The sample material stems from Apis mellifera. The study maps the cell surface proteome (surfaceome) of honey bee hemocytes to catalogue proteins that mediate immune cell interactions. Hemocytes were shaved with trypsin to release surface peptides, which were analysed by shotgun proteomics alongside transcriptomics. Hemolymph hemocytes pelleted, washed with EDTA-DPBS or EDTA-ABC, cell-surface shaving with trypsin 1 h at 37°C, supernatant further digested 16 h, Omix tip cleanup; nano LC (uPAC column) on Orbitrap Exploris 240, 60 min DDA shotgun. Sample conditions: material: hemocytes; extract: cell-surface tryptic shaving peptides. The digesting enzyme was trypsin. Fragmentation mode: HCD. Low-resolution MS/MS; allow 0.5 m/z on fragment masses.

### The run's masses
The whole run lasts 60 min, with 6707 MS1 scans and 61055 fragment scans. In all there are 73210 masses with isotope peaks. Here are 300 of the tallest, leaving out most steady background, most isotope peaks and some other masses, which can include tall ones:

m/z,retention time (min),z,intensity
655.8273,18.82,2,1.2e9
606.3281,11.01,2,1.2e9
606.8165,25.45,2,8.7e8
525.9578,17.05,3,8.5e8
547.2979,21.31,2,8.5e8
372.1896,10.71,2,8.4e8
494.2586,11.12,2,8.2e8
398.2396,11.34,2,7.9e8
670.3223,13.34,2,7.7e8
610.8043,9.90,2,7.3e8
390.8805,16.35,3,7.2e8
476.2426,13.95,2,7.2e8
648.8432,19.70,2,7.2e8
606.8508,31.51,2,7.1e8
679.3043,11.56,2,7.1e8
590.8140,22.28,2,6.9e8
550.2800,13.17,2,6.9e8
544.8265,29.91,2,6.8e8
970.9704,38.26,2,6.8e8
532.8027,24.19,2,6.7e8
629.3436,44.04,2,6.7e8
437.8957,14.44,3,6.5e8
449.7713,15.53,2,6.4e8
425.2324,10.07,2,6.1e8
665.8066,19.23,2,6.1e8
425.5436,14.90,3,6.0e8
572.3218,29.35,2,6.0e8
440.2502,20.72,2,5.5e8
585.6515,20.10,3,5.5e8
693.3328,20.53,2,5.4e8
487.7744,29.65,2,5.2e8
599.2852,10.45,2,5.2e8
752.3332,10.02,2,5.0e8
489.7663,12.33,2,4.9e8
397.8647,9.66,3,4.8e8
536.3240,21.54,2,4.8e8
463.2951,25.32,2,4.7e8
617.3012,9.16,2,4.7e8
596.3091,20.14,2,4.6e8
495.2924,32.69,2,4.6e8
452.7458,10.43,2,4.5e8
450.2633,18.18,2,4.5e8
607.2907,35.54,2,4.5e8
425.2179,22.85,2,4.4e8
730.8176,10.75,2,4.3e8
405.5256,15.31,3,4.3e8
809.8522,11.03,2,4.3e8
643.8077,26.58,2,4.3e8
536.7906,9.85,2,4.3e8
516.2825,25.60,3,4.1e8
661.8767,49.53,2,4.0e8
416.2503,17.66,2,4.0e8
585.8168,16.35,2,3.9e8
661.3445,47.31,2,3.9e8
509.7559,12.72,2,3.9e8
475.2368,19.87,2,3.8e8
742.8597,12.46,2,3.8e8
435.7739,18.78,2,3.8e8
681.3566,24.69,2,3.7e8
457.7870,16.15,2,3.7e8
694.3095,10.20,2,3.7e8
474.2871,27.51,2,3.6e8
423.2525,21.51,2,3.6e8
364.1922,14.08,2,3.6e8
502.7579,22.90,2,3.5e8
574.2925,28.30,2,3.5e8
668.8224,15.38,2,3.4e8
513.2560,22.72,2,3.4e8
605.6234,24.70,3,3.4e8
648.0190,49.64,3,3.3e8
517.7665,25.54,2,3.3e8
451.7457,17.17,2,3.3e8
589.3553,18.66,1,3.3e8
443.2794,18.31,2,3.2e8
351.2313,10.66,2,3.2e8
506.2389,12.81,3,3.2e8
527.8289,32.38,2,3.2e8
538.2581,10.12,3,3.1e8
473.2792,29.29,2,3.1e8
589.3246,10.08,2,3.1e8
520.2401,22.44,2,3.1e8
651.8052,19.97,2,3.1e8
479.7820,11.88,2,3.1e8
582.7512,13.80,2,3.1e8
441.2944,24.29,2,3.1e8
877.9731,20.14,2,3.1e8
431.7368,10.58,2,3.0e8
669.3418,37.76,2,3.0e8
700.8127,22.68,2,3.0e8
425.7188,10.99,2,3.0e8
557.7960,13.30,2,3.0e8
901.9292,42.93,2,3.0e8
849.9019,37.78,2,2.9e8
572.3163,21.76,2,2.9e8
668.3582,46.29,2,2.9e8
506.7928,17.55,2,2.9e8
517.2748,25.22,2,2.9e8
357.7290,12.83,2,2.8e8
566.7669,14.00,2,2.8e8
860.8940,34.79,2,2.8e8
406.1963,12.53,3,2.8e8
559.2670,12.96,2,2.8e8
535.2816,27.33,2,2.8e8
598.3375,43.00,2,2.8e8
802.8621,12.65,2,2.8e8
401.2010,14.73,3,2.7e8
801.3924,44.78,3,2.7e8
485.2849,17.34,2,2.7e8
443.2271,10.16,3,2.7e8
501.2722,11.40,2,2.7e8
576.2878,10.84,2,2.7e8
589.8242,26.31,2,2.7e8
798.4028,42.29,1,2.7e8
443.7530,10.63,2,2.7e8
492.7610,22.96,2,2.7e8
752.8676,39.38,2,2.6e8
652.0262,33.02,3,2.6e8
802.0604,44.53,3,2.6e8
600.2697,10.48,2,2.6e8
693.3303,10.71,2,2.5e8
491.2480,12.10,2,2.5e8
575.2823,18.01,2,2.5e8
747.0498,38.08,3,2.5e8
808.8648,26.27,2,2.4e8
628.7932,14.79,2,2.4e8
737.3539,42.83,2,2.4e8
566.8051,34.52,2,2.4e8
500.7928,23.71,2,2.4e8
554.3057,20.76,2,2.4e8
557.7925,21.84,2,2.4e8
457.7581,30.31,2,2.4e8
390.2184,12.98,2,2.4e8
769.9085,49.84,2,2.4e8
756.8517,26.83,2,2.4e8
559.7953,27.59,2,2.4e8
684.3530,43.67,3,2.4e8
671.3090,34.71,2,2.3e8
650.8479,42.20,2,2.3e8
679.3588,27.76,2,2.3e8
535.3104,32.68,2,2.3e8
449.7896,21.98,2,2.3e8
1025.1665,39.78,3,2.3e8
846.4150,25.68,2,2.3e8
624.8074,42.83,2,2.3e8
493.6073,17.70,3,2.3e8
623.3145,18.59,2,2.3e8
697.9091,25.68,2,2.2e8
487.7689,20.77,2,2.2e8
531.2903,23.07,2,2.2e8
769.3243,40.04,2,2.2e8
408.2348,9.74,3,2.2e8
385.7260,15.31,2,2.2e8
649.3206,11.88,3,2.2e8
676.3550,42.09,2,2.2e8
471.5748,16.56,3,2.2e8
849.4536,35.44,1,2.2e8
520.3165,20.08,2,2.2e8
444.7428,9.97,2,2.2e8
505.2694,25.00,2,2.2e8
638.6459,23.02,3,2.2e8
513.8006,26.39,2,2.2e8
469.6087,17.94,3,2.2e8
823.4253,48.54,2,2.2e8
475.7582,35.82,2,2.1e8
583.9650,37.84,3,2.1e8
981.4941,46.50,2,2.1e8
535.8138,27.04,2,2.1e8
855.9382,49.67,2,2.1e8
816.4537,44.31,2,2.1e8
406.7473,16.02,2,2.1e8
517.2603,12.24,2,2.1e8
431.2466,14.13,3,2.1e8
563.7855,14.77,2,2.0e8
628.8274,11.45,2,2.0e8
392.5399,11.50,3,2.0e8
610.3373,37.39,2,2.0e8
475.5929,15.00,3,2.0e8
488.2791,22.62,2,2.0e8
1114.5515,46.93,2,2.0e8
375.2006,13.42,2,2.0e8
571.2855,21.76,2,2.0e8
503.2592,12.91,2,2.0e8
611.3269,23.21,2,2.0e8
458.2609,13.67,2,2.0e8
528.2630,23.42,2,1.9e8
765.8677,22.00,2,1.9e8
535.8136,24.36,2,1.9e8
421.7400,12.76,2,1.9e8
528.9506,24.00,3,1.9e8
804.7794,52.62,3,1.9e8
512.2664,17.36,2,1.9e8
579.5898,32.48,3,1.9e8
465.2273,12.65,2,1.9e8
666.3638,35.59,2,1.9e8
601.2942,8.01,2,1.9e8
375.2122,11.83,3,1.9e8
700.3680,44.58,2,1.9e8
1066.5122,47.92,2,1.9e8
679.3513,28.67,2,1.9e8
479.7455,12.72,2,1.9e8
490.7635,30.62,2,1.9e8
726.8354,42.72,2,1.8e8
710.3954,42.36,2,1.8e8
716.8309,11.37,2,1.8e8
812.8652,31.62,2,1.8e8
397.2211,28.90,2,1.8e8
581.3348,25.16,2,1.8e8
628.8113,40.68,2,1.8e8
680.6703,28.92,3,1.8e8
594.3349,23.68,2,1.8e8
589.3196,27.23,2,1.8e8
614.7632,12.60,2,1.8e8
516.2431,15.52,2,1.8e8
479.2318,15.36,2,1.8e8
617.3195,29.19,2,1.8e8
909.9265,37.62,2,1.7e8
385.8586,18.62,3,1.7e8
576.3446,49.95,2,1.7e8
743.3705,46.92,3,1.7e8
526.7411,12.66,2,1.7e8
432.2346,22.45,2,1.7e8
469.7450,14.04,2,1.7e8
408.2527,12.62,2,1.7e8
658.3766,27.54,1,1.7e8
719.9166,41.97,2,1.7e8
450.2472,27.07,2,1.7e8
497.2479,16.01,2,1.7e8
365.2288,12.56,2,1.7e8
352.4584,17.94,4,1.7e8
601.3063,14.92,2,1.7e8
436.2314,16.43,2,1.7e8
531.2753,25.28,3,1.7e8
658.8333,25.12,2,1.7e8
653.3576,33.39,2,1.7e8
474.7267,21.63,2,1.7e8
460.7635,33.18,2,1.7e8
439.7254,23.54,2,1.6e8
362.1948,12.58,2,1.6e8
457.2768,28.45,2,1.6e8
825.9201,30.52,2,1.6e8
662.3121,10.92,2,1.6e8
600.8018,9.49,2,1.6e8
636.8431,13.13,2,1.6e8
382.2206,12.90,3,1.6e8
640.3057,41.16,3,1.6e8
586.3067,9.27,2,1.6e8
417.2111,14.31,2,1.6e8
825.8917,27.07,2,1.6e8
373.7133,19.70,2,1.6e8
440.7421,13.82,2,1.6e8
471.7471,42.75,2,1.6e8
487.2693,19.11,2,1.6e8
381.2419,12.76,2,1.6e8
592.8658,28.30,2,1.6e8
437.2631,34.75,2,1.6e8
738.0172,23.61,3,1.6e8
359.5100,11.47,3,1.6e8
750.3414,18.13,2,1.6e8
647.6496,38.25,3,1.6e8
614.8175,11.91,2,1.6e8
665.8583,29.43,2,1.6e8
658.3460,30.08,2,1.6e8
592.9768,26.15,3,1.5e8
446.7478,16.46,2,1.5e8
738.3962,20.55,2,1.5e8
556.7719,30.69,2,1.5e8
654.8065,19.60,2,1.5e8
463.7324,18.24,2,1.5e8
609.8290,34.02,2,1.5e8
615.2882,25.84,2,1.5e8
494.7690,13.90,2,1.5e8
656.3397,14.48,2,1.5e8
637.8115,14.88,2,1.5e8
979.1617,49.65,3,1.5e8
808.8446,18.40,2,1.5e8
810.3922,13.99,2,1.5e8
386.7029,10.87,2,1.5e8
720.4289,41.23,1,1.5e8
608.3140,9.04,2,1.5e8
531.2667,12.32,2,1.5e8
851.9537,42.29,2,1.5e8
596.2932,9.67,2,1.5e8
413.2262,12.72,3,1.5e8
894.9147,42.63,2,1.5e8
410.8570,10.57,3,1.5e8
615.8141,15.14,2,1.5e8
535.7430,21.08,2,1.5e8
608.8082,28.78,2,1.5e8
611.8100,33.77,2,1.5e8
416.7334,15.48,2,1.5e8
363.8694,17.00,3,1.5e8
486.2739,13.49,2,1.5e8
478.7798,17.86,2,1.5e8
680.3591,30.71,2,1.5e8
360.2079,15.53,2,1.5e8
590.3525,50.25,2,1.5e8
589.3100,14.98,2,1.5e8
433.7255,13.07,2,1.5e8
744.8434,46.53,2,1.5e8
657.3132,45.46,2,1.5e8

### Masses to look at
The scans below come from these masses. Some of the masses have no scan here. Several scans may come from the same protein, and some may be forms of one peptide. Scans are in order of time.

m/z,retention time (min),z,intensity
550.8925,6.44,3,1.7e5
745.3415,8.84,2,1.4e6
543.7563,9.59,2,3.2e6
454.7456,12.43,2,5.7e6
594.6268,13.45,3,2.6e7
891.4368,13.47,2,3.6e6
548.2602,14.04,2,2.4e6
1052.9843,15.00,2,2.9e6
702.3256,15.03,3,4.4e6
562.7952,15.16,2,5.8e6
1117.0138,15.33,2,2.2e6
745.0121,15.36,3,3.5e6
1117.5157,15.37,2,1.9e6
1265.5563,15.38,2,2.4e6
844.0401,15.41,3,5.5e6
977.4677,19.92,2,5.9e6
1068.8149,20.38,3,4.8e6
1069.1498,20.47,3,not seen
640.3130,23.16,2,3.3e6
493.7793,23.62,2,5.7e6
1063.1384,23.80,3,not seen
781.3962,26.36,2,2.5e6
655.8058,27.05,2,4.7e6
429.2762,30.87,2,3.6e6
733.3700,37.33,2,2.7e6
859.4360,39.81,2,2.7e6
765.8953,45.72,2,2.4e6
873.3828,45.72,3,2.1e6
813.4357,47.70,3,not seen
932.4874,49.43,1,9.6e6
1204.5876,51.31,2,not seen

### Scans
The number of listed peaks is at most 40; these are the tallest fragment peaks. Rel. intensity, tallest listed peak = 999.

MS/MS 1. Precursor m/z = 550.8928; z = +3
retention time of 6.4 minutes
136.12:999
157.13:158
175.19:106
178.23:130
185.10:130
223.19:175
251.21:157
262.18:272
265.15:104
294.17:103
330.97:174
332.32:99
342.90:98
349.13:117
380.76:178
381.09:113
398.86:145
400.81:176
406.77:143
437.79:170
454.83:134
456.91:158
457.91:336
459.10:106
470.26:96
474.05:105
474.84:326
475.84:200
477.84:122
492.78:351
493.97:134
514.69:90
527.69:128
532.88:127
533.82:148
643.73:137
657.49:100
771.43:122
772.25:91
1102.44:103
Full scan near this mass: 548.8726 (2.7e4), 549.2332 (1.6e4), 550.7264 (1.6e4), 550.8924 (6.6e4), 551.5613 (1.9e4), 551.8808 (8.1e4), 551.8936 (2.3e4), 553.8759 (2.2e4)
Leading candidate: YSDPSDTNNEHESR
Confidence in the match: high
Other contenders: none
From: Ubiquitin carboxyl-terminal hydrolase (552324, A0A7M7R8P2)
Annotated peaks:
- 136.12: Y immonium
- 157.13: y1-H2O
- 175.19: y1
- 223.19: a2
- 251.21: b2
- 262.18: y2
- 643.73: y11²⁺
- 657.49: y5
- 771.43: y6

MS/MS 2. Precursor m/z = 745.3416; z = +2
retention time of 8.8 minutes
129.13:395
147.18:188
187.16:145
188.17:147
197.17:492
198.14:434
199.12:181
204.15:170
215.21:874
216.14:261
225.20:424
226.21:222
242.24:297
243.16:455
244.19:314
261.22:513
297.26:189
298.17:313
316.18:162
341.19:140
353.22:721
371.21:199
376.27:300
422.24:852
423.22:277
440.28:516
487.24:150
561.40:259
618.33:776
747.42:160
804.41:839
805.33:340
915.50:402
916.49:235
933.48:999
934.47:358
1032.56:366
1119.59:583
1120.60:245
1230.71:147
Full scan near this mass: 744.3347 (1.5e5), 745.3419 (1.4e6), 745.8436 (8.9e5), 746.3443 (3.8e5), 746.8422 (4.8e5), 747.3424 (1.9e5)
Leading candidate: ELQSVEGEGGQDNK
Confidence in the match: high
Other contenders: none
From: Synaptotagmin 1 (Syt1, C0K3M9)
Annotated peaks:
- 129.13: y1-H2O
- 147.18: y1
- 215.21: a2
- 225.20: b2-H2O
- 243.16: b2
- 261.22: y2
- 353.22: b3-H2O
- 371.21: b3
- 376.27: y3
- 440.28: b4-H2O
- 487.24: y4-NH3
- 561.40: y5
- 618.33: y6
- 747.42: y7
- 804.41: y8
- 805.33: y8 13C
- 933.48: y9
- 934.47: y9 13C
- 1032.56: y10
- 1119.59: y11
- 1120.60: y11 13C

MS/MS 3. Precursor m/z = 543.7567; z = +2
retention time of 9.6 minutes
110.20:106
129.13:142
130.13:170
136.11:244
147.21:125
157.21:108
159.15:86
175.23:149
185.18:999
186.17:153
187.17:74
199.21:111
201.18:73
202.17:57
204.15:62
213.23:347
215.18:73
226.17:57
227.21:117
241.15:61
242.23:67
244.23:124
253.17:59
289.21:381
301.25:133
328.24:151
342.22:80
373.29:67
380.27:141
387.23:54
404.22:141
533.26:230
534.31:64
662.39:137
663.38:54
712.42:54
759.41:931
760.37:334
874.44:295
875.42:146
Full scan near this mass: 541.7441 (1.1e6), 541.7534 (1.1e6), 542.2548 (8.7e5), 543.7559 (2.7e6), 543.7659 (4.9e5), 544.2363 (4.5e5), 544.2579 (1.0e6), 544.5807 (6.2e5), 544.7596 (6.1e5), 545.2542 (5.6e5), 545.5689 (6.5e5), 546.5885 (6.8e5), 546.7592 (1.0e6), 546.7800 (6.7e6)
Leading candidate: LVDPEEDGGR
Confidence in the match: high
Other contenders: none
From: Fibrous sheath CABYR-binding protein-like (LOC113218723, A0A7M7L314)
Annotated peaks:
- 157.21: y1-H2O
- 175.23: y1
- 185.18: a2
- 213.23: b2
- 215.18: y2-NH3
- 289.21: y3
- 328.24: b3
- 380.27: y7²⁺
- 387.23: y4-NH3
- 404.22: y4
- 533.26: y5
- 534.31: y5 13C
- 662.39: y6
- 663.38: y6 13C
- 759.41: y7
- 760.37: y7 13C
- 874.44: y8
- 875.42: y8 13C

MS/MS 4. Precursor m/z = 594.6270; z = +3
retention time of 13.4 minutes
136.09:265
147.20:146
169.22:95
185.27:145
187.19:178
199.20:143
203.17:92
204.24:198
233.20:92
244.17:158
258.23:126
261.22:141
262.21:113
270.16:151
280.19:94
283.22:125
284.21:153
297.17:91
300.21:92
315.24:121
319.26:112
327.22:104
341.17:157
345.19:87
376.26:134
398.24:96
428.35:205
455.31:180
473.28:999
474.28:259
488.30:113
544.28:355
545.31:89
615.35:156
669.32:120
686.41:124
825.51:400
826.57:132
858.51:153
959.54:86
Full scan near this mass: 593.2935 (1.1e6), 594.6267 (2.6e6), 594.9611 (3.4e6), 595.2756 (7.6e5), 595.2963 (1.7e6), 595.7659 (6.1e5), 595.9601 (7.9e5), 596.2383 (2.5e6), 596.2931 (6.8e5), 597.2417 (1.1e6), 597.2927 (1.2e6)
Leading candidate: KEGLPADGGVGDAAAPGDGK
Confidence in the match: high
Other contenders: none
From: Fibrous sheath CABYR-binding protein-like (LOC113218723, A0A7M7L314)
Annotated peaks:
- 147.20: y1
- 187.19: y2-NH3
- 204.24: y2
- 258.23: b2
- 297.17: b3-H2O
- 315.24: b3
- 319.26: y3
- 376.26: y4
- 428.35: b4
- 455.31: y5-H2O
- 473.28: y5
- 474.28: y5 13C
- 544.28: y6
- 545.31: y6 13C
- 615.35: y7
- 686.41: y8
- 825.51: b9
- 826.57: b9 13C
- 858.51: y10

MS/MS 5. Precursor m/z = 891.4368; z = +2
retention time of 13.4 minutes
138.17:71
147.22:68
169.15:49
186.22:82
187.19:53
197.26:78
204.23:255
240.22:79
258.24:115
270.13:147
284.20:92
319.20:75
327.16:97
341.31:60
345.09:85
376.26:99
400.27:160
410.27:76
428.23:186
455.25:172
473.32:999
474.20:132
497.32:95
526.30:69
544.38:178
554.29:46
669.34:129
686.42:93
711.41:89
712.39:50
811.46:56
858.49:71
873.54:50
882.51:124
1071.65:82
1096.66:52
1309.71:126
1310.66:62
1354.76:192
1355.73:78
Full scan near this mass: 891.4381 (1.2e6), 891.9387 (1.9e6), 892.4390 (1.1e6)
The same neutral mass as scan 4, in a different charge state and at about the same time. The peaks in common include scan 4's y1, y2, y3, y4, y5, y6, y8 and y10.
Leading candidate: KEGLPADGGVGDAAAPGDGK
Confidence in the match: high
Other contenders: none
From: Fibrous sheath CABYR-binding protein-like (LOC113218723, A0A7M7L314)
Annotated peaks:
- 147.22: y1
- 186.22: y2-H2O
- 204.23: y2
- 240.22: b2-H2O
- 258.24: b2
- 319.20: y3
- 376.26: y4
- 400.27: a4
- 410.27: b4-H2O
- 428.23: b4
- 455.25: y5-H2O
- 473.32: y5
- 474.20: y5 13C
- 497.32: a5
- 526.30: y6-H2O
- 544.38: y6
- 686.42: y8
- 711.41: b7
- 712.39: b7 13C
- 858.49: y10
- 882.51: precursor-H2O²⁺
- 1071.65: y13
- 1096.66: b12
- 1309.71: b15
- 1310.66: b15 13C
- 1354.76: y16
- 1355.73: y16 13C

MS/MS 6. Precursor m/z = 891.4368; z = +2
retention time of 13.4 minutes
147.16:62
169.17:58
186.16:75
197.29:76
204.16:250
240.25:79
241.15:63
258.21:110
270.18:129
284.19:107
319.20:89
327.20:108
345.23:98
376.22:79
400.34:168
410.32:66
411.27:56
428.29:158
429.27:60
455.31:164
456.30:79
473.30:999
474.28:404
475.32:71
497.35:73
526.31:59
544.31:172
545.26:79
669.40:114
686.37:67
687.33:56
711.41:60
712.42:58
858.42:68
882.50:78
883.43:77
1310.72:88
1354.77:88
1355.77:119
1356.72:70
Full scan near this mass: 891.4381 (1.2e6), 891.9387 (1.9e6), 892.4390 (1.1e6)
Same precursor as scan 5 and at about the same time. The peaks in common include that scan's y2, y3, y4, y5, y6, y8, y10 and y16.
Leading candidate: KEGLPADGGVGDAAAPGDGK
Confidence in the match: high
Other contenders: none
From: Fibrous sheath CABYR-binding protein-like (LOC113218723, A0A7M7L314)
Annotated peaks:
- 147.16: y1
- 186.16: y2-H2O
- 204.16: y2
- 240.25: b2-H2O
- 258.21: b2
- 319.20: y3
- 376.22: y4
- 400.34: a4
- 410.32: b4-H2O
- 428.29: b4
- 429.27: b4 13C
- 455.31: y5-H2O
- 473.30: y5
- 474.28: y5 13C
- 497.35: a5
- 526.31: y6-H2O
- 544.31: y6
- 545.26: y6 13C
- 669.40: y8-NH3
- 686.37: y8
- 711.41: b7
- 858.42: y10
- 882.50: precursor-H2O²⁺
- 1354.77: y16

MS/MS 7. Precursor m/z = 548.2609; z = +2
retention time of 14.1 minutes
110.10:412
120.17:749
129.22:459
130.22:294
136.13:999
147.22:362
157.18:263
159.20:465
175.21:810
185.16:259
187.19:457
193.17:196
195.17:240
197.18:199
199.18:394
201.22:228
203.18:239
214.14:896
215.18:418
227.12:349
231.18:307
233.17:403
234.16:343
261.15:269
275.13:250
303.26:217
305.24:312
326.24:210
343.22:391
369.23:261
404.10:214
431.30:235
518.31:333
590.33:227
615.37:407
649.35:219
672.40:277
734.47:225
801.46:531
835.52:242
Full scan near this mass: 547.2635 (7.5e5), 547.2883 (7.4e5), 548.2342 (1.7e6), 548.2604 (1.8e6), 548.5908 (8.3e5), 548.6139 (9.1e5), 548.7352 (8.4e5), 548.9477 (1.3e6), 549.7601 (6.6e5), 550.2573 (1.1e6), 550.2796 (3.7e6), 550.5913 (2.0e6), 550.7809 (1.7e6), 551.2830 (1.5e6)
Leading candidate: SVPYADAMNK
Confidence in the match: medium
Other contenders: none
From: Synaptotagmin 1 (Syt1, C0K3M9), if the peptide is right
Annotated peaks:
- 129.22: y1-H2O
- 136.13: Y immonium
- 147.22: y1
- 159.20: a2
- 187.19: b2
- 261.15: y2
- 518.31: b5
- 615.37: b6-H2O
- 649.35: y6
- 835.52: b8

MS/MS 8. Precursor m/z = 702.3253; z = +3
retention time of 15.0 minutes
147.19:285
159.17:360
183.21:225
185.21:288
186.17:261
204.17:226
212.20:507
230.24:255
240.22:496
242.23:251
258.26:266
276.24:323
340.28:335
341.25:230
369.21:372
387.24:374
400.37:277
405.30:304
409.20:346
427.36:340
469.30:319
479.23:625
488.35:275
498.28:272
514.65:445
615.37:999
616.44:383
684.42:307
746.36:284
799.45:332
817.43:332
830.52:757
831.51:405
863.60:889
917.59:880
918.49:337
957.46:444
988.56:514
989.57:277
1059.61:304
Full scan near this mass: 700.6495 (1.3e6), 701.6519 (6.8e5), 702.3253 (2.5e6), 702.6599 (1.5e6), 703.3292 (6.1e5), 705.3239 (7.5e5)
Leading candidate: QQEESSGAASAAASGASPLEEK
Confidence in the match: high
Other contenders: none
From: Fibrous sheath CABYR-binding protein-like (LOC113218723, A0A7M7L314)
Annotated peaks:
- 147.19: y1
- 240.22: b2-NH3
- 258.26: y2-H2O or b4²⁺
- 276.24: y2
- 369.21: b3-NH3
- 387.24: y7²⁺ or y3-H2O
- 405.30: y3
- 488.35: b10²⁺
- 498.28: b4-NH3
- 615.37: y5
- 616.44: y5 13C
- 746.36: b7
- 817.43: b8
- 830.52: y8
- 831.51: y8 13C
- 917.59: y9
- 918.49: y9 13C
- 957.46: b10-H2O
- 988.56: y10
- 989.57: y10 13C
- 1059.61: y11

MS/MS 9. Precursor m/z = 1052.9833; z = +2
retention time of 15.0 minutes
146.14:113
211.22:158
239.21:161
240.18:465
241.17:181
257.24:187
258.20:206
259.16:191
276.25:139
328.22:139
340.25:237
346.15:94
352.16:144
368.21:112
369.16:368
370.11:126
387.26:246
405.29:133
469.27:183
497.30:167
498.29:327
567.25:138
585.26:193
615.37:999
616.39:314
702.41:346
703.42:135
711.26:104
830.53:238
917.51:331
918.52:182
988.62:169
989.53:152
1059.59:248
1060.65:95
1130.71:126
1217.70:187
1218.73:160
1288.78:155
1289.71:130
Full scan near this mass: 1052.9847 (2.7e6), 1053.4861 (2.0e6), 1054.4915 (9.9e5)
Same neutral mass as scan 8, in a different charge state and at about the same time. Recurring here: that scan's y2, y3, y5, y8, y9, y10 and y11.
Leading candidate: QQEESSGAASAAASGASPLEEK
Confidence in the match: high
Other contenders: none
From: Fibrous sheath CABYR-binding protein-like (LOC113218723, A0A7M7L314)
Annotated peaks:
- 239.21: b2-H2O
- 240.18: b2-NH3
- 257.24: b2
- 258.20: y2-H2O
- 276.25: y2
- 368.21: b3-H2O
- 369.16: b3-NH3
- 370.11: b3-NH3 13C
- 387.26: y3-H2O
- 405.29: y3
- 497.30: b4-H2O
- 498.29: b4-NH3
- 585.26: b5-NH3
- 615.37: y5
- 616.39: y5 13C
- 702.41: y6
- 703.42: y6 13C
- 830.53: y8
- 917.51: y9
- 918.52: y9 13C
- 988.62: y10
- 1059.59: y11
- 1060.65: y11 13C
- 1130.71: y12
- 1217.70: y13
- 1218.73: y13 13C
- 1288.78: y14
- 1289.71: y14 13C

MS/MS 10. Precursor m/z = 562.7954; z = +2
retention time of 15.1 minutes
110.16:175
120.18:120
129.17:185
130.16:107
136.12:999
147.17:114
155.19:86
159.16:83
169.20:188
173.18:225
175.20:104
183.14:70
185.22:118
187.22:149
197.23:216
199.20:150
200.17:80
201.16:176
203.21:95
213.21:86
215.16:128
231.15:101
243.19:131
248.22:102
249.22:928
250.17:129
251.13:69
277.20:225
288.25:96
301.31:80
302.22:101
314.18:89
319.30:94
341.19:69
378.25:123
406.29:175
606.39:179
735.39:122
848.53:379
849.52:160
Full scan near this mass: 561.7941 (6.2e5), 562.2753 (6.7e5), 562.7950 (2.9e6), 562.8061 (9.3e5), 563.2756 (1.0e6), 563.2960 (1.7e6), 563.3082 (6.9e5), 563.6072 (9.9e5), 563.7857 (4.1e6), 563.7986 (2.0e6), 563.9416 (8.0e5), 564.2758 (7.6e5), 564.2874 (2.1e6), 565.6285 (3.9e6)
Leading candidate: YILEAESATK
Confidence in the match: high
Other contenders: none
From: Ubiquitin carboxyl-terminal hydrolase (552324, A0A7M7R8P2)
Annotated peaks:
- 129.17: y1-H2O
- 147.17: y1
- 231.15: y2-NH3
- 248.22: y2
- 249.22: a2
- 277.20: b2
- 301.31: y3-H2O
- 302.22: y3-NH3
- 319.30: y3
- 406.29: y4
- 606.39: y6
- 735.39: y7
- 848.53: y8
- 849.52: y8 13C

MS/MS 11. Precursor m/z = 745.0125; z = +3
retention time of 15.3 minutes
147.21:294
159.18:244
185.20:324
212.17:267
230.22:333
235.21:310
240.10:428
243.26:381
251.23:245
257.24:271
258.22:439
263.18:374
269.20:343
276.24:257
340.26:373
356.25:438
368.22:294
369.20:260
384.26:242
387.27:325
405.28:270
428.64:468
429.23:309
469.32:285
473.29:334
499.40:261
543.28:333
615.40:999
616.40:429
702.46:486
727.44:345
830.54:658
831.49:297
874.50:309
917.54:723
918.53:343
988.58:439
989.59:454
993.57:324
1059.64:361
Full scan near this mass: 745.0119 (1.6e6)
Relative to scan 8, this peptide measures about 128.06 Da heavier. Shared peaks include that scan's y1, y2, y3, y5, y8, y9, y10 and y11. Moved by the same mass: scan 8's b7 to 874.50 (b8 here).
Leading candidate: QQQEESSGAASAAASGASPLEEK
Confidence in the match: high
Other contenders: none
From: Fibrous sheath CABYR-binding protein-like (LOC113218723, A0A7M7L314)
Annotated peaks:
- 147.21: y1
- 257.24: b2
- 276.24: y2
- 368.22: b3-NH3
- 387.27: y7²⁺ or y3-H2O
- 405.28: y3
- 543.28: b11-H2O²⁺
- 615.40: y5
- 616.40: y5 13C
- 702.46: y6
- 830.54: y8
- 831.49: y8 13C
- 874.50: b8
- 917.54: y9
- 918.53: y9 13C
- 988.58: y10
- 1059.64: y11

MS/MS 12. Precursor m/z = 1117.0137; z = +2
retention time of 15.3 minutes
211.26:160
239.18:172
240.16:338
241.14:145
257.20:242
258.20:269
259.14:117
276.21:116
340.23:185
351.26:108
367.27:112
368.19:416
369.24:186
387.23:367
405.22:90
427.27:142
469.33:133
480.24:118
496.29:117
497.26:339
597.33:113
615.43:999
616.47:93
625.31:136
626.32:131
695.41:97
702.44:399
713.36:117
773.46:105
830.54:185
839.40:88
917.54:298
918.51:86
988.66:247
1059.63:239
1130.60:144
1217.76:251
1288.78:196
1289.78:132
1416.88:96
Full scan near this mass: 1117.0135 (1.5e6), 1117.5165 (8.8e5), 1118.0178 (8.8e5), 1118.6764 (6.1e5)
The same neutral mass as scan 11, in a different charge state and at about the same time. The peaks in common include scan 11's y2, y3, y5, y6, y8, y9, y10 and y11.
Leading candidate: QQQEESSGAASAAASGASPLEEK
Confidence in the match: high
Other contenders: none
From: Fibrous sheath CABYR-binding protein-like (LOC113218723, A0A7M7L314)
Annotated peaks:
- 239.18: b2-H2O
- 240.16: b2-NH3
- 257.20: b2
- 258.20: y2-H2O
- 276.21: y2
- 367.27: b3-H2O
- 368.19: b3-NH3
- 387.23: y3-H2O
- 405.22: y3
- 496.29: b4-H2O
- 497.26: b4-NH3
- 597.33: y5-H2O
- 615.43: y5
- 616.47: y5 13C
- 625.31: b5-H2O
- 702.44: y6
- 713.36: b6-NH3
- 773.46: y7
- 830.54: y8
- 917.54: y9
- 918.51: y9 13C
- 988.66: y10
- 1059.63: y11
- 1130.60: y12
- 1217.76: y13
- 1288.78: y14
- 1289.78: y14 13C
- 1416.88: y16

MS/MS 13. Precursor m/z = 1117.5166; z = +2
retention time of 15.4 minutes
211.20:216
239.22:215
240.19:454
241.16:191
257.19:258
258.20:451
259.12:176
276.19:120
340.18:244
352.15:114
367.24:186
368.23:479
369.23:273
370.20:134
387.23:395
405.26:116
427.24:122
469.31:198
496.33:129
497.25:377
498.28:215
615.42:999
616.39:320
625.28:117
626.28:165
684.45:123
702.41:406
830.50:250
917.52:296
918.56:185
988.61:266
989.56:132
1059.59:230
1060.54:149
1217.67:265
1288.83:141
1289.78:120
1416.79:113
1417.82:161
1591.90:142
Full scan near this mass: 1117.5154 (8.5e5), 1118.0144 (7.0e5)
Leading candidate: QQQEESSGAASAAASGASPLEEK selected as M+1
Confidence in the match: high
Other contenders: none
From: Fibrous sheath CABYR-binding protein-like (LOC113218723, A0A7M7L314)
Annotated peaks:
- 239.22: b2-H2O
- 240.19: b2-NH3
- 257.19: b2
- 258.20: y2-H2O
- 276.19: y2
- 367.24: b3-H2O
- 368.23: b3-NH3
- 387.23: y3-H2O
- 405.26: y3
- 496.33: b4-H2O
- 497.25: b4-NH3
- 615.42: y5
- 616.39: y5 13C
- 625.28: b5-H2O
- 626.28: b5-NH3
- 684.45: y6-H2O
- 702.41: y6
- 830.50: y8
- 917.52: y9
- 918.56: y9 13C
- 988.61: y10
- 989.56: y10 13C
- 1059.59: y11
- 1060.54: y11 13C
- 1217.67: y13
- 1288.83: y14
- 1289.78: y14 13C
- 1416.79: y16

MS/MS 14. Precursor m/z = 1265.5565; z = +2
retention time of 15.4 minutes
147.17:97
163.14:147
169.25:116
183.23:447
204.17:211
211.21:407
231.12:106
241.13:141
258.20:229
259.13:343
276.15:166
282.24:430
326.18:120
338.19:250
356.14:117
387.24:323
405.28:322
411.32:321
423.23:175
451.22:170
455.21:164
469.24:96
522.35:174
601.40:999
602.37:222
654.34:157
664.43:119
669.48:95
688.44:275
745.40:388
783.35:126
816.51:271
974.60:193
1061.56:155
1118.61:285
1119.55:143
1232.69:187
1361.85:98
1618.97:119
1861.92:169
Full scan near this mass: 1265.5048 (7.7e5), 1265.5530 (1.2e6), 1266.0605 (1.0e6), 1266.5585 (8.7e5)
Leading candidate: EEPLAEGGEEQENGSGTAGSPVEEK
Confidence in the match: high
Other contenders: none
From: Fibrous sheath CABYR-binding protein-like (LOC113218723, A0A7M7L314)
Annotated peaks:
- 147.17: y1
- 231.12: a2
- 241.13: b2-H2O
- 258.20: y2-H2O
- 259.13: b2
- 276.15: y2
- 338.19: b3-H2O
- 356.14: b3
- 387.24: y3-H2O
- 405.28: y3
- 451.22: b4-H2O
- 469.24: b4
- 522.35: b5-H2O
- 601.40: y5
- 602.37: y5 13C
- 669.48: b6
- 688.44: y6
- 745.40: y7
- 783.35: b8
- 816.51: y8
- 974.60: y10
- 1061.56: y11
- 1118.61: y12
- 1119.55: y12 13C
- 1232.69: y13
- 1361.85: y14
- 1618.97: y16
- 1861.92: y19

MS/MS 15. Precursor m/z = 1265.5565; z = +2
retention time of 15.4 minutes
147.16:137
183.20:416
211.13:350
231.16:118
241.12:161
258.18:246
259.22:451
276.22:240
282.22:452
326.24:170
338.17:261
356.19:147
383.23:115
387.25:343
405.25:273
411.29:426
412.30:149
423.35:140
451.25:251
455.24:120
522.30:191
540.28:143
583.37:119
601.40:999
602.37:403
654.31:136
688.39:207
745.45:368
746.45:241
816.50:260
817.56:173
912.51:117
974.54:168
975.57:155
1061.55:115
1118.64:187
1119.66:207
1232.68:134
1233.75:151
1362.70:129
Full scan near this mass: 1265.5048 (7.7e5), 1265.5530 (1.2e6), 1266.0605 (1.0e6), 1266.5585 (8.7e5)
Same precursor as scan 14 and at about the same time. Shared peaks include that scan's y5, y6, y7, y8, y10, y11, y12 and y13.
Leading candidate: EEPLAEGGEEQENGSGTAGSPVEEK
Confidence in the match: high
Other contenders: none
From: Fibrous sheath CABYR-binding protein-like (LOC113218723, A0A7M7L314)
Annotated peaks:
- 147.16: y1
- 231.16: a2
- 241.12: b2-H2O
- 258.18: y2-H2O
- 259.22: b2
- 276.22: y2
- 338.17: b3-H2O
- 356.19: b3
- 387.25: y3-H2O
- 405.25: y3
- 451.25: b4-H2O
- 522.30: b5-H2O
- 540.28: b5
- 583.37: y5-H2O
- 601.40: y5
- 602.37: y5 13C
- 688.39: y6
- 745.45: y7
- 816.50: y8
- 817.56: y8 13C
- 912.51: b9
- 974.54: y10
- 1061.55: y11
- 1118.64: y12
- 1232.68: y13

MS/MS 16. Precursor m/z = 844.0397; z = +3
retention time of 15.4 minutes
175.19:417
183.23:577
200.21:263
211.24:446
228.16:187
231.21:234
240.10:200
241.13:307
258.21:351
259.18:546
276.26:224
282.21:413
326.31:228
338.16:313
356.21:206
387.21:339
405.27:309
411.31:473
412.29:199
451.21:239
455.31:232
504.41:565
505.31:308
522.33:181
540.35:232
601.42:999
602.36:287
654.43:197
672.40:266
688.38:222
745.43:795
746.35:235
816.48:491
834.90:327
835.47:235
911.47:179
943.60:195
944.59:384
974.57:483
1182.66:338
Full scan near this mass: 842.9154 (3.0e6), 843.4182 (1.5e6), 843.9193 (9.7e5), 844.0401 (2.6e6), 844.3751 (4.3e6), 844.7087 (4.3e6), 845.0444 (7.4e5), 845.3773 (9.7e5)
Same neutral mass as scan 14, in a different charge state and at about the same time. Recurring here: that scan's b3, y2, y3, y5, y6, y7, y8 and y10.
Leading candidate: EEPLAEGGEEQENGSGTAGSPVEEK
Confidence in the match: fairly high
Other contenders: none
From: Fibrous sheath CABYR-binding protein-like (LOC113218723, A0A7M7L314)
Annotated peaks:
- 231.21: a2
- 241.13: b2-H2O
- 259.18: b2
- 276.26: y2
- 356.21: b3
- 405.27: y3
- 451.21: b4-H2O
- 504.41: y4
- 522.33: b5-H2O
- 540.35: b5
- 601.42: y5
- 602.36: y5 13C
- 672.40: y14-H2O²⁺
- 688.38: y6
- 745.43: y7
- 746.35: y7 13C
- 816.48: y8
- 974.57: y10

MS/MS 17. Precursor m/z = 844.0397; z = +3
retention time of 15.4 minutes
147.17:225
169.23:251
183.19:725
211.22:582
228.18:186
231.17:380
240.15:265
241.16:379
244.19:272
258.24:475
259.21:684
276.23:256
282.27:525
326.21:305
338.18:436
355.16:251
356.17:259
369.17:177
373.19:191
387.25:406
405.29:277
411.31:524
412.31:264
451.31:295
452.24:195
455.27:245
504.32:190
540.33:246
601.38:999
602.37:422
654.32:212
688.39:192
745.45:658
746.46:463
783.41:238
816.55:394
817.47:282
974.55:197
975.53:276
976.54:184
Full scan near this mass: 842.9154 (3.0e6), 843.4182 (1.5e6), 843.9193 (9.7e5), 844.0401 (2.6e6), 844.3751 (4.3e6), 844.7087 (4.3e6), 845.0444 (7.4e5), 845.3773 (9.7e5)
The same precursor as scan 16 and at about the same time. Recurring here: scan 16's y2, y3, y4, y5, y6, y7, y8 and y10.
Leading candidate: EEPLAEGGEEQENGSGTAGSPVEEK
Confidence in the match: high
Other contenders: none
From: Fibrous sheath CABYR-binding protein-like (LOC113218723, A0A7M7L314)
Annotated peaks:
- 147.17: y1
- 231.17: a2
- 241.16: b2-H2O
- 258.24: y2-H2O
- 259.21: b2
- 276.23: y2
- 338.18: b3-H2O
- 356.17: b3
- 373.19: y7²⁺
- 405.29: y3
- 451.31: b4-H2O
- 504.32: y4
- 540.33: b5
- 601.38: y5
- 602.37: y5 13C
- 688.39: y6
- 745.45: y7
- 783.41: b8
- 816.55: y8
- 974.55: y10

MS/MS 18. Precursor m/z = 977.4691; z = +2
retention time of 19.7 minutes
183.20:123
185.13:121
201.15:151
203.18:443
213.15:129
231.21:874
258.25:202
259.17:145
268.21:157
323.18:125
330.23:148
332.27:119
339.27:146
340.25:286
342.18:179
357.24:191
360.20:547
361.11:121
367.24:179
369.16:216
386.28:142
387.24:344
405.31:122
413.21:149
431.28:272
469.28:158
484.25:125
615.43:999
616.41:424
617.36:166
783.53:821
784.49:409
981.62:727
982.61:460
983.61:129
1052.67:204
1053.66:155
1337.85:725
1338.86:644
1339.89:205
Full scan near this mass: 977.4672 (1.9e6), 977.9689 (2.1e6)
Leading candidate: TEEAADPSTAPTPAPLEEK
Confidence in the match: high
Other contenders: none
From: Fibrous sheath CABYR-binding protein-like (LOC113218723, A0A7M7L314)
Annotated peaks:
- 203.18: a2
- 213.15: b2-H2O
- 231.21: b2
- 258.25: y2-H2O
- 332.27: a3
- 342.18: b3-H2O
- 360.20: b3
- 361.11: b3 13C
- 405.31: y3
- 413.21: b4-H2O
- 431.28: b4
- 484.25: b5-H2O
- 615.43: y5
- 616.41: y5 13C
- 617.36: b6
- 783.53: y7
- 784.49: y7 13C
- 981.62: y9
- 982.61: y9 13C
- 1052.67: y10
- 1053.66: y10 13C
- 1337.85: y13
- 1338.86: y13 13C

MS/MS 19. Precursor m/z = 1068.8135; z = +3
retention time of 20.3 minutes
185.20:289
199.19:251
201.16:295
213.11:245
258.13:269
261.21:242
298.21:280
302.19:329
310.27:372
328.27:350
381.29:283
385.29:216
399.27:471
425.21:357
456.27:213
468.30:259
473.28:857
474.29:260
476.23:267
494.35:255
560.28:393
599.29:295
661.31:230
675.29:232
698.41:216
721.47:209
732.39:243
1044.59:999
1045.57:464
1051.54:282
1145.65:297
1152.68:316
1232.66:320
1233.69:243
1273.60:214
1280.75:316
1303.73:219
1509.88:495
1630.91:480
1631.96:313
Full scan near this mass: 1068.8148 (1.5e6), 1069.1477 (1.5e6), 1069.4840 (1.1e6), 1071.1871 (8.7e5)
Leading candidate: QESGGESPAETAEVTTPTEASTPNTATSPDNK
Confidence in the match: fairly high
Other contenders: none
From: Fibrous sheath CABYR-binding protein-like (LOC113218723, A0A7M7L314)
Annotated peaks:
- 258.13: b2
- 261.21: y2
- 328.27: b3-NH3
- 385.29: b4-NH3
- 456.27: y4-NH3
- 473.28: y4
- 474.29: y4 13C
- 560.28: y5
- 661.31: y6
- 675.29: b7
- 732.39: y7
- 1044.59: y10
- 1045.57: y10 13C
- 1145.65: y11
- 1232.66: y12
- 1233.69: y12 13C
- 1273.60: b13
- 1303.73: y13
- 1630.91: y16
- 1631.96: y16 13C

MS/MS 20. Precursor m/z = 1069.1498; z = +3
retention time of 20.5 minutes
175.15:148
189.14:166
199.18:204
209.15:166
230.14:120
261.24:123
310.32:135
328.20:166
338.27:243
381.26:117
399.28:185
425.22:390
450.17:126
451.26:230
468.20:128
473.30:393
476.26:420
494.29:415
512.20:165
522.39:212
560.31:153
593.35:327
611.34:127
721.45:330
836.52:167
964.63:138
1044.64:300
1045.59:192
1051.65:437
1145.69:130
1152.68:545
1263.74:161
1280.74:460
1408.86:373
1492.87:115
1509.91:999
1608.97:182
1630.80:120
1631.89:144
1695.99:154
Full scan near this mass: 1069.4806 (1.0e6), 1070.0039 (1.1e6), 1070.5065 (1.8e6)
Leading candidate: QESGGESPAETAEVTTPTEASTPNTATSPDNK selected as M+1
Confidence in the match: low
Other contenders: none
From: Fibrous sheath CABYR-binding protein-like (LOC113218723, A0A7M7L314), if the peptide is right
Annotated peaks:
- 230.14: a2 or b5²⁺
- 261.24: y2
- 328.20: b3-NH3
- 338.27: b7²⁺
- 473.30: y4
- 560.31: y5
- 836.52: b17²⁺
- 1044.64: y10
- 1045.59: y10 13C
- 1145.69: y11
- 1263.74: b26-H2O²⁺
- 1630.80: y16
- 1631.89: y16 13C

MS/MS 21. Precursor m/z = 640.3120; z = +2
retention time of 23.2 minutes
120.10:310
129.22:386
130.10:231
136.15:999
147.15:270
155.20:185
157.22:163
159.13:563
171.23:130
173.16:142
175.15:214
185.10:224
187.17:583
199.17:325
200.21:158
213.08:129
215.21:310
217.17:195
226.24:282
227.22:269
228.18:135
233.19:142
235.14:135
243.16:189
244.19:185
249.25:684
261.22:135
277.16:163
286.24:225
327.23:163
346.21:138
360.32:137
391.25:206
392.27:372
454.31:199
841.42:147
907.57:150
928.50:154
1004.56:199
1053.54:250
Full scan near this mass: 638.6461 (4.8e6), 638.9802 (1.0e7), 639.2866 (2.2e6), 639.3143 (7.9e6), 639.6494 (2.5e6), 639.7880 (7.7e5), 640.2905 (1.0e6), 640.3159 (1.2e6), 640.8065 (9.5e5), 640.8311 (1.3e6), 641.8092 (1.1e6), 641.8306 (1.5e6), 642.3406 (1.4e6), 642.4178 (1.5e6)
Leading candidate: not identified

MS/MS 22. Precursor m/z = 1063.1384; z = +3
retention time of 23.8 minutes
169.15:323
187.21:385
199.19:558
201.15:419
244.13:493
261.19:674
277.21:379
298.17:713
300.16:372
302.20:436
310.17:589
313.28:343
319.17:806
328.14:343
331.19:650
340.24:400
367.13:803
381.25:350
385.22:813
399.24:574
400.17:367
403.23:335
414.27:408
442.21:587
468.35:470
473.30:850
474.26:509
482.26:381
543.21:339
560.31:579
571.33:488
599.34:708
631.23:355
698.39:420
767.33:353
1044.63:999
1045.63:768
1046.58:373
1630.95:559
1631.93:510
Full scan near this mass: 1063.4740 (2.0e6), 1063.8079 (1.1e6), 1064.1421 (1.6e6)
Relative to scan 19, the neutral mass is about 17.03 Da lighter. Recurring here: that scan's y2, y4, y5, y10 and y16.
Leading candidate: (pyro)-QESGGESPAETAEVTTPTEASTPNTATSPDNK
Confidence in the match: fairly high
Other contenders: none
From: Fibrous sheath CABYR-binding protein-like (LOC113218723, A0A7M7L314)
Annotated peaks:
- 261.19: y2
- 300.16: a3
- 310.17: b3-H2O
- 328.14: b3
- 331.19: y6²⁺
- 385.22: b4
- 442.21: b5
- 473.30: y4
- 560.31: y5
- 571.33: b6
- 1044.63: y10
- 1045.63: y10 13C
- 1630.95: y16
- 1631.93: y16 13C

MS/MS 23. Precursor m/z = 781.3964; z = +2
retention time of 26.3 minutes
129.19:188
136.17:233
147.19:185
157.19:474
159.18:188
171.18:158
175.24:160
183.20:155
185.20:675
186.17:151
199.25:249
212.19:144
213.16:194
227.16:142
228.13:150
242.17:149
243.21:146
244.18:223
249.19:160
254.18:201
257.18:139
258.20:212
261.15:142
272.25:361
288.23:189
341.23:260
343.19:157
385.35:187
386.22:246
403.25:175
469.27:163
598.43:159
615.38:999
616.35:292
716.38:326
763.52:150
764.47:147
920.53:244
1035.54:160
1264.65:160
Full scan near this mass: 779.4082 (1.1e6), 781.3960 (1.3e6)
Leading candidate: LAIGTADGFTPDQQK
Confidence in the match: high
Other contenders: none
From: Ubiquitin carboxyl-terminal hydrolase (552324, A0A7M7R8P2)
Annotated peaks:
- 129.19: y1-H2O
- 147.19: y1
- 157.19: a2
- 185.20: b2
- 257.18: y2-H2O
- 258.20: y2-NH3
- 385.35: y3-H2O
- 386.22: y3-NH3
- 403.25: y3
- 598.43: y5-NH3
- 615.38: y5
- 616.35: y5 13C
- 716.38: y6
- 920.53: y8
- 1035.54: y9
- 1264.65: y12

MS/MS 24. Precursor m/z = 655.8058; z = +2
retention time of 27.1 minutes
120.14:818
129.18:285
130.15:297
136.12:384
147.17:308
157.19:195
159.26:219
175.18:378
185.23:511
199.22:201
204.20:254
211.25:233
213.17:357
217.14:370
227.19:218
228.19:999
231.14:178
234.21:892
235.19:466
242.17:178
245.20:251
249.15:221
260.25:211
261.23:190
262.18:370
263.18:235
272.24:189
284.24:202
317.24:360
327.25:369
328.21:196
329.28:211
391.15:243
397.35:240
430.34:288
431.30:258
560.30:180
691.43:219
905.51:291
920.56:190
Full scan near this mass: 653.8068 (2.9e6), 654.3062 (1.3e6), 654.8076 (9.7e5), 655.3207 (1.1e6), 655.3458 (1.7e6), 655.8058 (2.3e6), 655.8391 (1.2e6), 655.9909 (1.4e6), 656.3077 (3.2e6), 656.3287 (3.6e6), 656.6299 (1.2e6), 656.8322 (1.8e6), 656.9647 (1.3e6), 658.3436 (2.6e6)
Leading candidate: NFETQMENLGK
Confidence in the match: high
Other contenders: none
From: Synaptotagmin 1 (Syt1, C0K3M9)
Annotated peaks:
- 120.14: F immonium
- 129.18: y1-H2O
- 130.15: y1-NH3
- 147.17: y1
- 204.20: y2
- 234.21: a2
- 245.20: b2-NH3
- 262.18: b2
- 317.24: y3
- 391.15: b3
- 431.30: y4
- 560.30: y5
- 691.43: y6
- 920.56: y8

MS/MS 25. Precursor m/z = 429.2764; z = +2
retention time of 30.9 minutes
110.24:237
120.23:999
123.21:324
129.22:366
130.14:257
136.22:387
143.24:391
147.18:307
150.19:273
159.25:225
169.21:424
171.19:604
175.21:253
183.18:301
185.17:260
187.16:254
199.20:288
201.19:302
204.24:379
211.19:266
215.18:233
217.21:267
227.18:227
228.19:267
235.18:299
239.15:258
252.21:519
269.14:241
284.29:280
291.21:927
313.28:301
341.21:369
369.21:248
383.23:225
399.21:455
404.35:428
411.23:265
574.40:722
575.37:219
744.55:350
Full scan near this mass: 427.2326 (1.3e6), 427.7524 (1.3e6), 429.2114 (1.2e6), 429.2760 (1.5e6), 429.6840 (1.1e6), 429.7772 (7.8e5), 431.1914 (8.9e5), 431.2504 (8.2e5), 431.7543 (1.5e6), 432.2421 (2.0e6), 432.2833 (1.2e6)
Leading candidate: LGIGLLSGK
Confidence in the match: high
Other contenders: none
From: Ubiquitin carboxyl-terminal hydrolase (552324, A0A7M7R8P2)
Annotated peaks:
- 129.22: y1-H2O
- 143.24: a2
- 147.18: y1
- 171.19: b2
- 187.16: y2-NH3
- 204.24: y2
- 284.29: b3
- 291.21: y3
- 341.21: b4
- 404.35: y4
- 574.40: y6
- 575.37: y6 13C
- 744.55: y8

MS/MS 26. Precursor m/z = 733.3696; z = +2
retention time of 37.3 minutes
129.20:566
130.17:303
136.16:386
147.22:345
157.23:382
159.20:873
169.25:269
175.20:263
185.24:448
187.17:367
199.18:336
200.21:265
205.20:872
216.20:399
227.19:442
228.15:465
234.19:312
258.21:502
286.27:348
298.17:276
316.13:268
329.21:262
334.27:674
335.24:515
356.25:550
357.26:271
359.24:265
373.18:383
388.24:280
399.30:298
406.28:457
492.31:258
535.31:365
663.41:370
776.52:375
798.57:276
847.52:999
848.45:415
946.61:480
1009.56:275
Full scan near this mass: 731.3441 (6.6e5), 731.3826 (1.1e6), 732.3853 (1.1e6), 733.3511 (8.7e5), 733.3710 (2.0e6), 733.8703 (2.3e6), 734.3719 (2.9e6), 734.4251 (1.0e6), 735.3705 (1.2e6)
Leading candidate: FGEWVALQEATSK
Confidence in the match: high
Other contenders: none
From: Ubiquitin carboxyl-terminal hydrolase (552324, A0A7M7R8P2)
Annotated peaks:
- 129.20: y1-H2O
- 147.22: y1
- 159.20: W immonium
- 187.17: b2-H2O
- 205.20: b2
- 234.19: y2
- 316.13: b3-H2O
- 334.27: b3
- 388.24: y4-H2O
- 406.28: y4
- 492.31: a4
- 535.31: y5
- 663.41: y6
- 776.52: y7
- 847.52: y8
- 848.45: y8 13C
- 946.61: y9

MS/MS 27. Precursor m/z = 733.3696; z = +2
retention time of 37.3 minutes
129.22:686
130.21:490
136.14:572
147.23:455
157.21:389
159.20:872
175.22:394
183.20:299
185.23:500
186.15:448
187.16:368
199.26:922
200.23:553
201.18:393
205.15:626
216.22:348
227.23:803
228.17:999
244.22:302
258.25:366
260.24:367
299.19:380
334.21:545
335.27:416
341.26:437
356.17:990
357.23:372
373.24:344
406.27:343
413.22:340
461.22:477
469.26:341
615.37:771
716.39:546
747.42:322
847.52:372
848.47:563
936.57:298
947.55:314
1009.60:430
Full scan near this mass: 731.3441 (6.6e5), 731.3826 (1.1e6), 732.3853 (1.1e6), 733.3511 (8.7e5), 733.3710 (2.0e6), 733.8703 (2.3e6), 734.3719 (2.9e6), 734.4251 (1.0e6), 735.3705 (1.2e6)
Same precursor as scan 26 and at about the same time. Shared peaks include scan 26's b2, b3, y1, y4 and y8.
Leading candidate: FGEWVALQEATSK
Confidence in the match: high
Other contenders: none
From: Ubiquitin carboxyl-terminal hydrolase (552324, A0A7M7R8P2)
Annotated peaks:
- 129.22: y1-H2O
- 147.23: y1
- 159.20: W immonium
- 205.15: b2
- 334.21: b3
- 406.27: y4
- 847.52: y8

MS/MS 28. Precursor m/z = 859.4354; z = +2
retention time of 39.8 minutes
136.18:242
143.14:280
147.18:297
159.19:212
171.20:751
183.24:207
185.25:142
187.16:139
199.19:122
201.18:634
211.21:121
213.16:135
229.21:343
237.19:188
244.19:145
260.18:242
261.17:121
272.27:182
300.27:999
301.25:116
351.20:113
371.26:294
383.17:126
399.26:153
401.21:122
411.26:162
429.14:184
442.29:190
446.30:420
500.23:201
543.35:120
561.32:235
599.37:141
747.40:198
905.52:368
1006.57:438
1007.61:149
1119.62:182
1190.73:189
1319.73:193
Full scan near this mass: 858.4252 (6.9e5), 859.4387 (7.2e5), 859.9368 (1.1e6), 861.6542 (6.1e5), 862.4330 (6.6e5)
Leading candidate: VAEVEALTGTWDGEIK
Confidence in the match: high
Other contenders: none
From: Ubiquitin carboxyl-terminal hydrolase (552324, A0A7M7R8P2)
Annotated peaks:
- 143.14: a2
- 147.18: y1
- 159.19: W immonium
- 171.20: b2
- 260.18: y2
- 272.27: a3
- 300.27: b3
- 371.26: a4 or y3-H2O
- 399.26: b4
- 446.30: y4
- 543.35: y5-H2O
- 561.32: y5
- 599.37: b6
- 747.40: y6
- 905.52: y8
- 1006.57: y9
- 1007.61: y9 13C
- 1119.62: y10
- 1190.73: y11
- 1319.73: y12

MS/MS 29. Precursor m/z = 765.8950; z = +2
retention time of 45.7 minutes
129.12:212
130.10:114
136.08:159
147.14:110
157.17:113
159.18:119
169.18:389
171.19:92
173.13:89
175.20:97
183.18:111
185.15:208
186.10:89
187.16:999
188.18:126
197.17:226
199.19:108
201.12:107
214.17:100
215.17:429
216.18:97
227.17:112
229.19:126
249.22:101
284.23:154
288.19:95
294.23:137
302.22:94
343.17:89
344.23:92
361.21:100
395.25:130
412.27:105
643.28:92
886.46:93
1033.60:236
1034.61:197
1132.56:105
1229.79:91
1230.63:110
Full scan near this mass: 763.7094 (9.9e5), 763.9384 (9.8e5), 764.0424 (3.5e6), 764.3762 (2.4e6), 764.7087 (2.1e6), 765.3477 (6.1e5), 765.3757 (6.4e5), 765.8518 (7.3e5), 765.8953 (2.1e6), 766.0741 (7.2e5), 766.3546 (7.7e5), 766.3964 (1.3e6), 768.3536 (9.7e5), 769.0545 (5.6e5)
Leading candidate: TLSPVFNETFTFK
Confidence in the match: high
Other contenders: none
From: Synaptotagmin 1 (Syt1, C0K3M9)
Annotated peaks:
- 129.12: y1-H2O
- 147.14: y1
- 187.16: a2
- 197.17: b2-H2O
- 215.17: b2
- 284.23: b3-H2O
- 294.23: y2
- 302.22: b3
- 395.25: y3
- 643.28: y5
- 886.46: y7
- 1033.60: y8
- 1034.61: y8 13C
- 1132.56: y9
- 1229.79: y10

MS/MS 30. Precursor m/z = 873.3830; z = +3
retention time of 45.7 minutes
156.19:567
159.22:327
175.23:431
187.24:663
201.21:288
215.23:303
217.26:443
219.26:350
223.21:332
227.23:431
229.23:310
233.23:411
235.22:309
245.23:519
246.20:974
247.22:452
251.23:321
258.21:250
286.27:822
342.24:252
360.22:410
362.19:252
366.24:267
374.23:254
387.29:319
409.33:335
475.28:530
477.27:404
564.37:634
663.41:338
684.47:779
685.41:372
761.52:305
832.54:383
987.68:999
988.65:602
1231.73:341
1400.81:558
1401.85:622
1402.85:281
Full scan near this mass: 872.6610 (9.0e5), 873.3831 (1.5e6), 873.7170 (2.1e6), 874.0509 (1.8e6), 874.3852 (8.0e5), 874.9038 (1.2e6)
Leading candidate: ADVFSYDEDDMVEDPNLVSHLAH
Confidence in the match: fairly high
Other contenders: none
From: Ubiquitin carboxyl-terminal hydrolase (552324, A0A7M7R8P2)
Annotated peaks:
- 156.19: y1
- 159.22: a2
- 187.24: b2
- 227.23: y2
- 258.21: a3
- 286.27: b3
- 342.24: b6²⁺
- 477.27: y4
- 564.37: y5
- 663.41: y6
- 987.68: y9
- 988.65: y9 13C
- 1231.73: y11

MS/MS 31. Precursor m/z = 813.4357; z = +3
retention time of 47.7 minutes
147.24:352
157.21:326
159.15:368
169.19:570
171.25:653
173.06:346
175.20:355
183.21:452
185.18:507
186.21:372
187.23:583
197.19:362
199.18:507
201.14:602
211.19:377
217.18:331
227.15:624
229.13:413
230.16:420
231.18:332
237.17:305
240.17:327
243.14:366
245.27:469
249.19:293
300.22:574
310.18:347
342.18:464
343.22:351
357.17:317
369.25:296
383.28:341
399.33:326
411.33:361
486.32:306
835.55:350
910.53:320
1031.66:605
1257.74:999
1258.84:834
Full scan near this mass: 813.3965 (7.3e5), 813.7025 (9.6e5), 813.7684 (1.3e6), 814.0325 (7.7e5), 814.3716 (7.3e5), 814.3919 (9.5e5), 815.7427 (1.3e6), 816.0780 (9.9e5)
Leading candidate: AVEVSPAVGGQSVPEPVVEVSVFR
Confidence in the match: fairly high
Other contenders: none
From: Fibrous sheath CABYR-binding protein-like (LOC113218723, A0A7M7L314)
Annotated peaks:
- 157.21: y1-H2O
- 171.25: b2
- 175.20: y1
- 211.19: y3²⁺
- 300.22: b3
- 399.33: b4
- 486.32: b5
- 835.55: y7
- 1031.66: y9
- 1257.74: y11
- 1258.84: y11 13C

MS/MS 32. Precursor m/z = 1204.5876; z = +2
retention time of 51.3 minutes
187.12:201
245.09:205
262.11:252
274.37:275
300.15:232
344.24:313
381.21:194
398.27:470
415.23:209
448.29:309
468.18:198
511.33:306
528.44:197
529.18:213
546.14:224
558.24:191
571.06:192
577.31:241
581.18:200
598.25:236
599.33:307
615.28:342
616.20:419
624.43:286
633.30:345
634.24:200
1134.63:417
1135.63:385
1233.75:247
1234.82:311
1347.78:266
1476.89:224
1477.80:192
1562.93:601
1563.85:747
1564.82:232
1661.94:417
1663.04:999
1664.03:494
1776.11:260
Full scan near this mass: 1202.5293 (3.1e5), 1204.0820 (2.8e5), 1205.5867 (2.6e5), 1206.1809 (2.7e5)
Leading candidate: SMDNNAIVSEIVSEIVEESVSR selected as M+1
Confidence in the match: fairly high
Other contenders: none
From: Fibrous sheath CABYR-binding protein-like (LOC113218723, A0A7M7L314)
Annotated peaks:
- 245.09: y2-NH3
- 262.11: y2
- 344.24: y3-NH3
- 448.29: y4
- 577.31: y5
- 615.28: b6-H2O
- 616.20: b6-NH3
- 633.30: b6
- 1134.63: y10
- 1233.75: y11
- 1562.93: y14
- 1661.94: y15

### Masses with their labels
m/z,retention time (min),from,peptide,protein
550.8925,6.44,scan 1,YSDPSDTNNEHESR,Ubiquitin carboxyl-terminal hydrolase (A0A7M7R8P2)
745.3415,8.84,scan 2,ELQSVEGEGGQDNK,Syt1
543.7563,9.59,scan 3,LVDPEEDGGR,Fibrous sheath CABYR-binding protein-like (A0A7M7L314)
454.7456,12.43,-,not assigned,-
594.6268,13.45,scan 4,KEGLPADGGVGDAAAPGDGK,Fibrous sheath CABYR-binding protein-like (A0A7M7L314)
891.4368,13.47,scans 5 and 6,KEGLPADGGVGDAAAPGDGK,Fibrous sheath CABYR-binding protein-like (A0A7M7L314)
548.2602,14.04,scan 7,SVPYADAMNK (uncertain),"Syt1, if the peptide is right"
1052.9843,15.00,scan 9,QQEESSGAASAAASGASPLEEK,Fibrous sheath CABYR-binding protein-like (A0A7M7L314)
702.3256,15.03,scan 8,QQEESSGAASAAASGASPLEEK,Fibrous sheath CABYR-binding protein-like (A0A7M7L314)
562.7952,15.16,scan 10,YILEAESATK,Ubiquitin carboxyl-terminal hydrolase (A0A7M7R8P2)
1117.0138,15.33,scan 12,QQQEESSGAASAAASGASPLEEK,Fibrous sheath CABYR-binding protein-like (A0A7M7L314)
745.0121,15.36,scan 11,QQQEESSGAASAAASGASPLEEK,Fibrous sheath CABYR-binding protein-like (A0A7M7L314)
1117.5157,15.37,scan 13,QQQEESSGAASAAASGASPLEEK selected as M+1,Fibrous sheath CABYR-binding protein-like (A0A7M7L314)
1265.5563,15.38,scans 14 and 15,EEPLAEGGEEQENGSGTAGSPVEEK,Fibrous sheath CABYR-binding protein-like (A0A7M7L314)
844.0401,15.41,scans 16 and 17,EEPLAEGGEEQENGSGTAGSPVEEK,Fibrous sheath CABYR-binding protein-like (A0A7M7L314)
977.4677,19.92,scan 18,TEEAADPSTAPTPAPLEEK,Fibrous sheath CABYR-binding protein-like (A0A7M7L314)
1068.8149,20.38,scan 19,QESGGESPAETAEVTTPTEASTPNTATSPDNK,Fibrous sheath CABYR-binding protein-like (A0A7M7L314)
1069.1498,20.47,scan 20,QESGGESPAETAEVTTPTEASTPNTATSPDNK selected as M+1 (uncertain),"Fibrous sheath CABYR-binding protein-like (A0A7M7L314), if the peptide is right"
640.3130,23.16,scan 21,not assigned,-
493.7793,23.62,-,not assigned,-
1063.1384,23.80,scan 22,(pyro)-QESGGESPAETAEVTTPTEASTPNTATSPDNK,Fibrous sheath CABYR-binding protein-like (A0A7M7L314)
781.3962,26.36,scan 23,LAIGTADGFTPDQQK,Ubiquitin carboxyl-terminal hydrolase (A0A7M7R8P2)
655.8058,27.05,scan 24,NFETQMENLGK,Syt1
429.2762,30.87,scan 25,LGIGLLSGK,Ubiquitin carboxyl-terminal hydrolase (A0A7M7R8P2)
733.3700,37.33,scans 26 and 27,FGEWVALQEATSK,Ubiquitin carboxyl-terminal hydrolase (A0A7M7R8P2)
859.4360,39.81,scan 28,VAEVEALTGTWDGEIK,Ubiquitin carboxyl-terminal hydrolase (A0A7M7R8P2)
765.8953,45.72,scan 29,TLSPVFNETFTFK,Syt1
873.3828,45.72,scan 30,ADVFSYDEDDMVEDPNLVSHLAH,Ubiquitin carboxyl-terminal hydrolase (A0A7M7R8P2)
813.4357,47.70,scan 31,AVEVSPAVGGQSVPEPVVEVSVFR,Fibrous sheath CABYR-binding protein-like (A0A7M7L314)
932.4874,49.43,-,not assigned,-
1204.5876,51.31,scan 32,SMDNNAIVSEIVSEIVEESVSR selected as M+1,Fibrous sheath CABYR-binding protein-like (A0A7M7L314)

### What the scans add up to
- Scans 1, 10, 23, 25, 26, 27, 28 and 30: 7 peptides of Ubiquitin carboxyl-terminal hydrolase (552324, A0A7M7R8P2). These scans cover residues 91-105, 140-165, 248-270, 296-308 and 372-394 of its 802 residues.
- Scans 2, 24 and 29: 3 peptides of Synaptotagmin 1 (Syt1, C0K3M9). These scans cover residues 52-62, 215-227 and 276-289 of its 434 residues. Scan 7 may belong here too.
- Scans 3, 4, 5, 6, 8, 9, 11, 12, 13, 14, 15, 16, 17, 18, 19, 22, 31 and 32: 9 peptides of Fibrous sheath CABYR-binding protein-like (LOC113218723, A0A7M7L314). These scans cover residues 18-37, 88-119, 160-184, 242-283, 296-319 and 498-529 of its 1089 residues. Scan 20 may belong here too.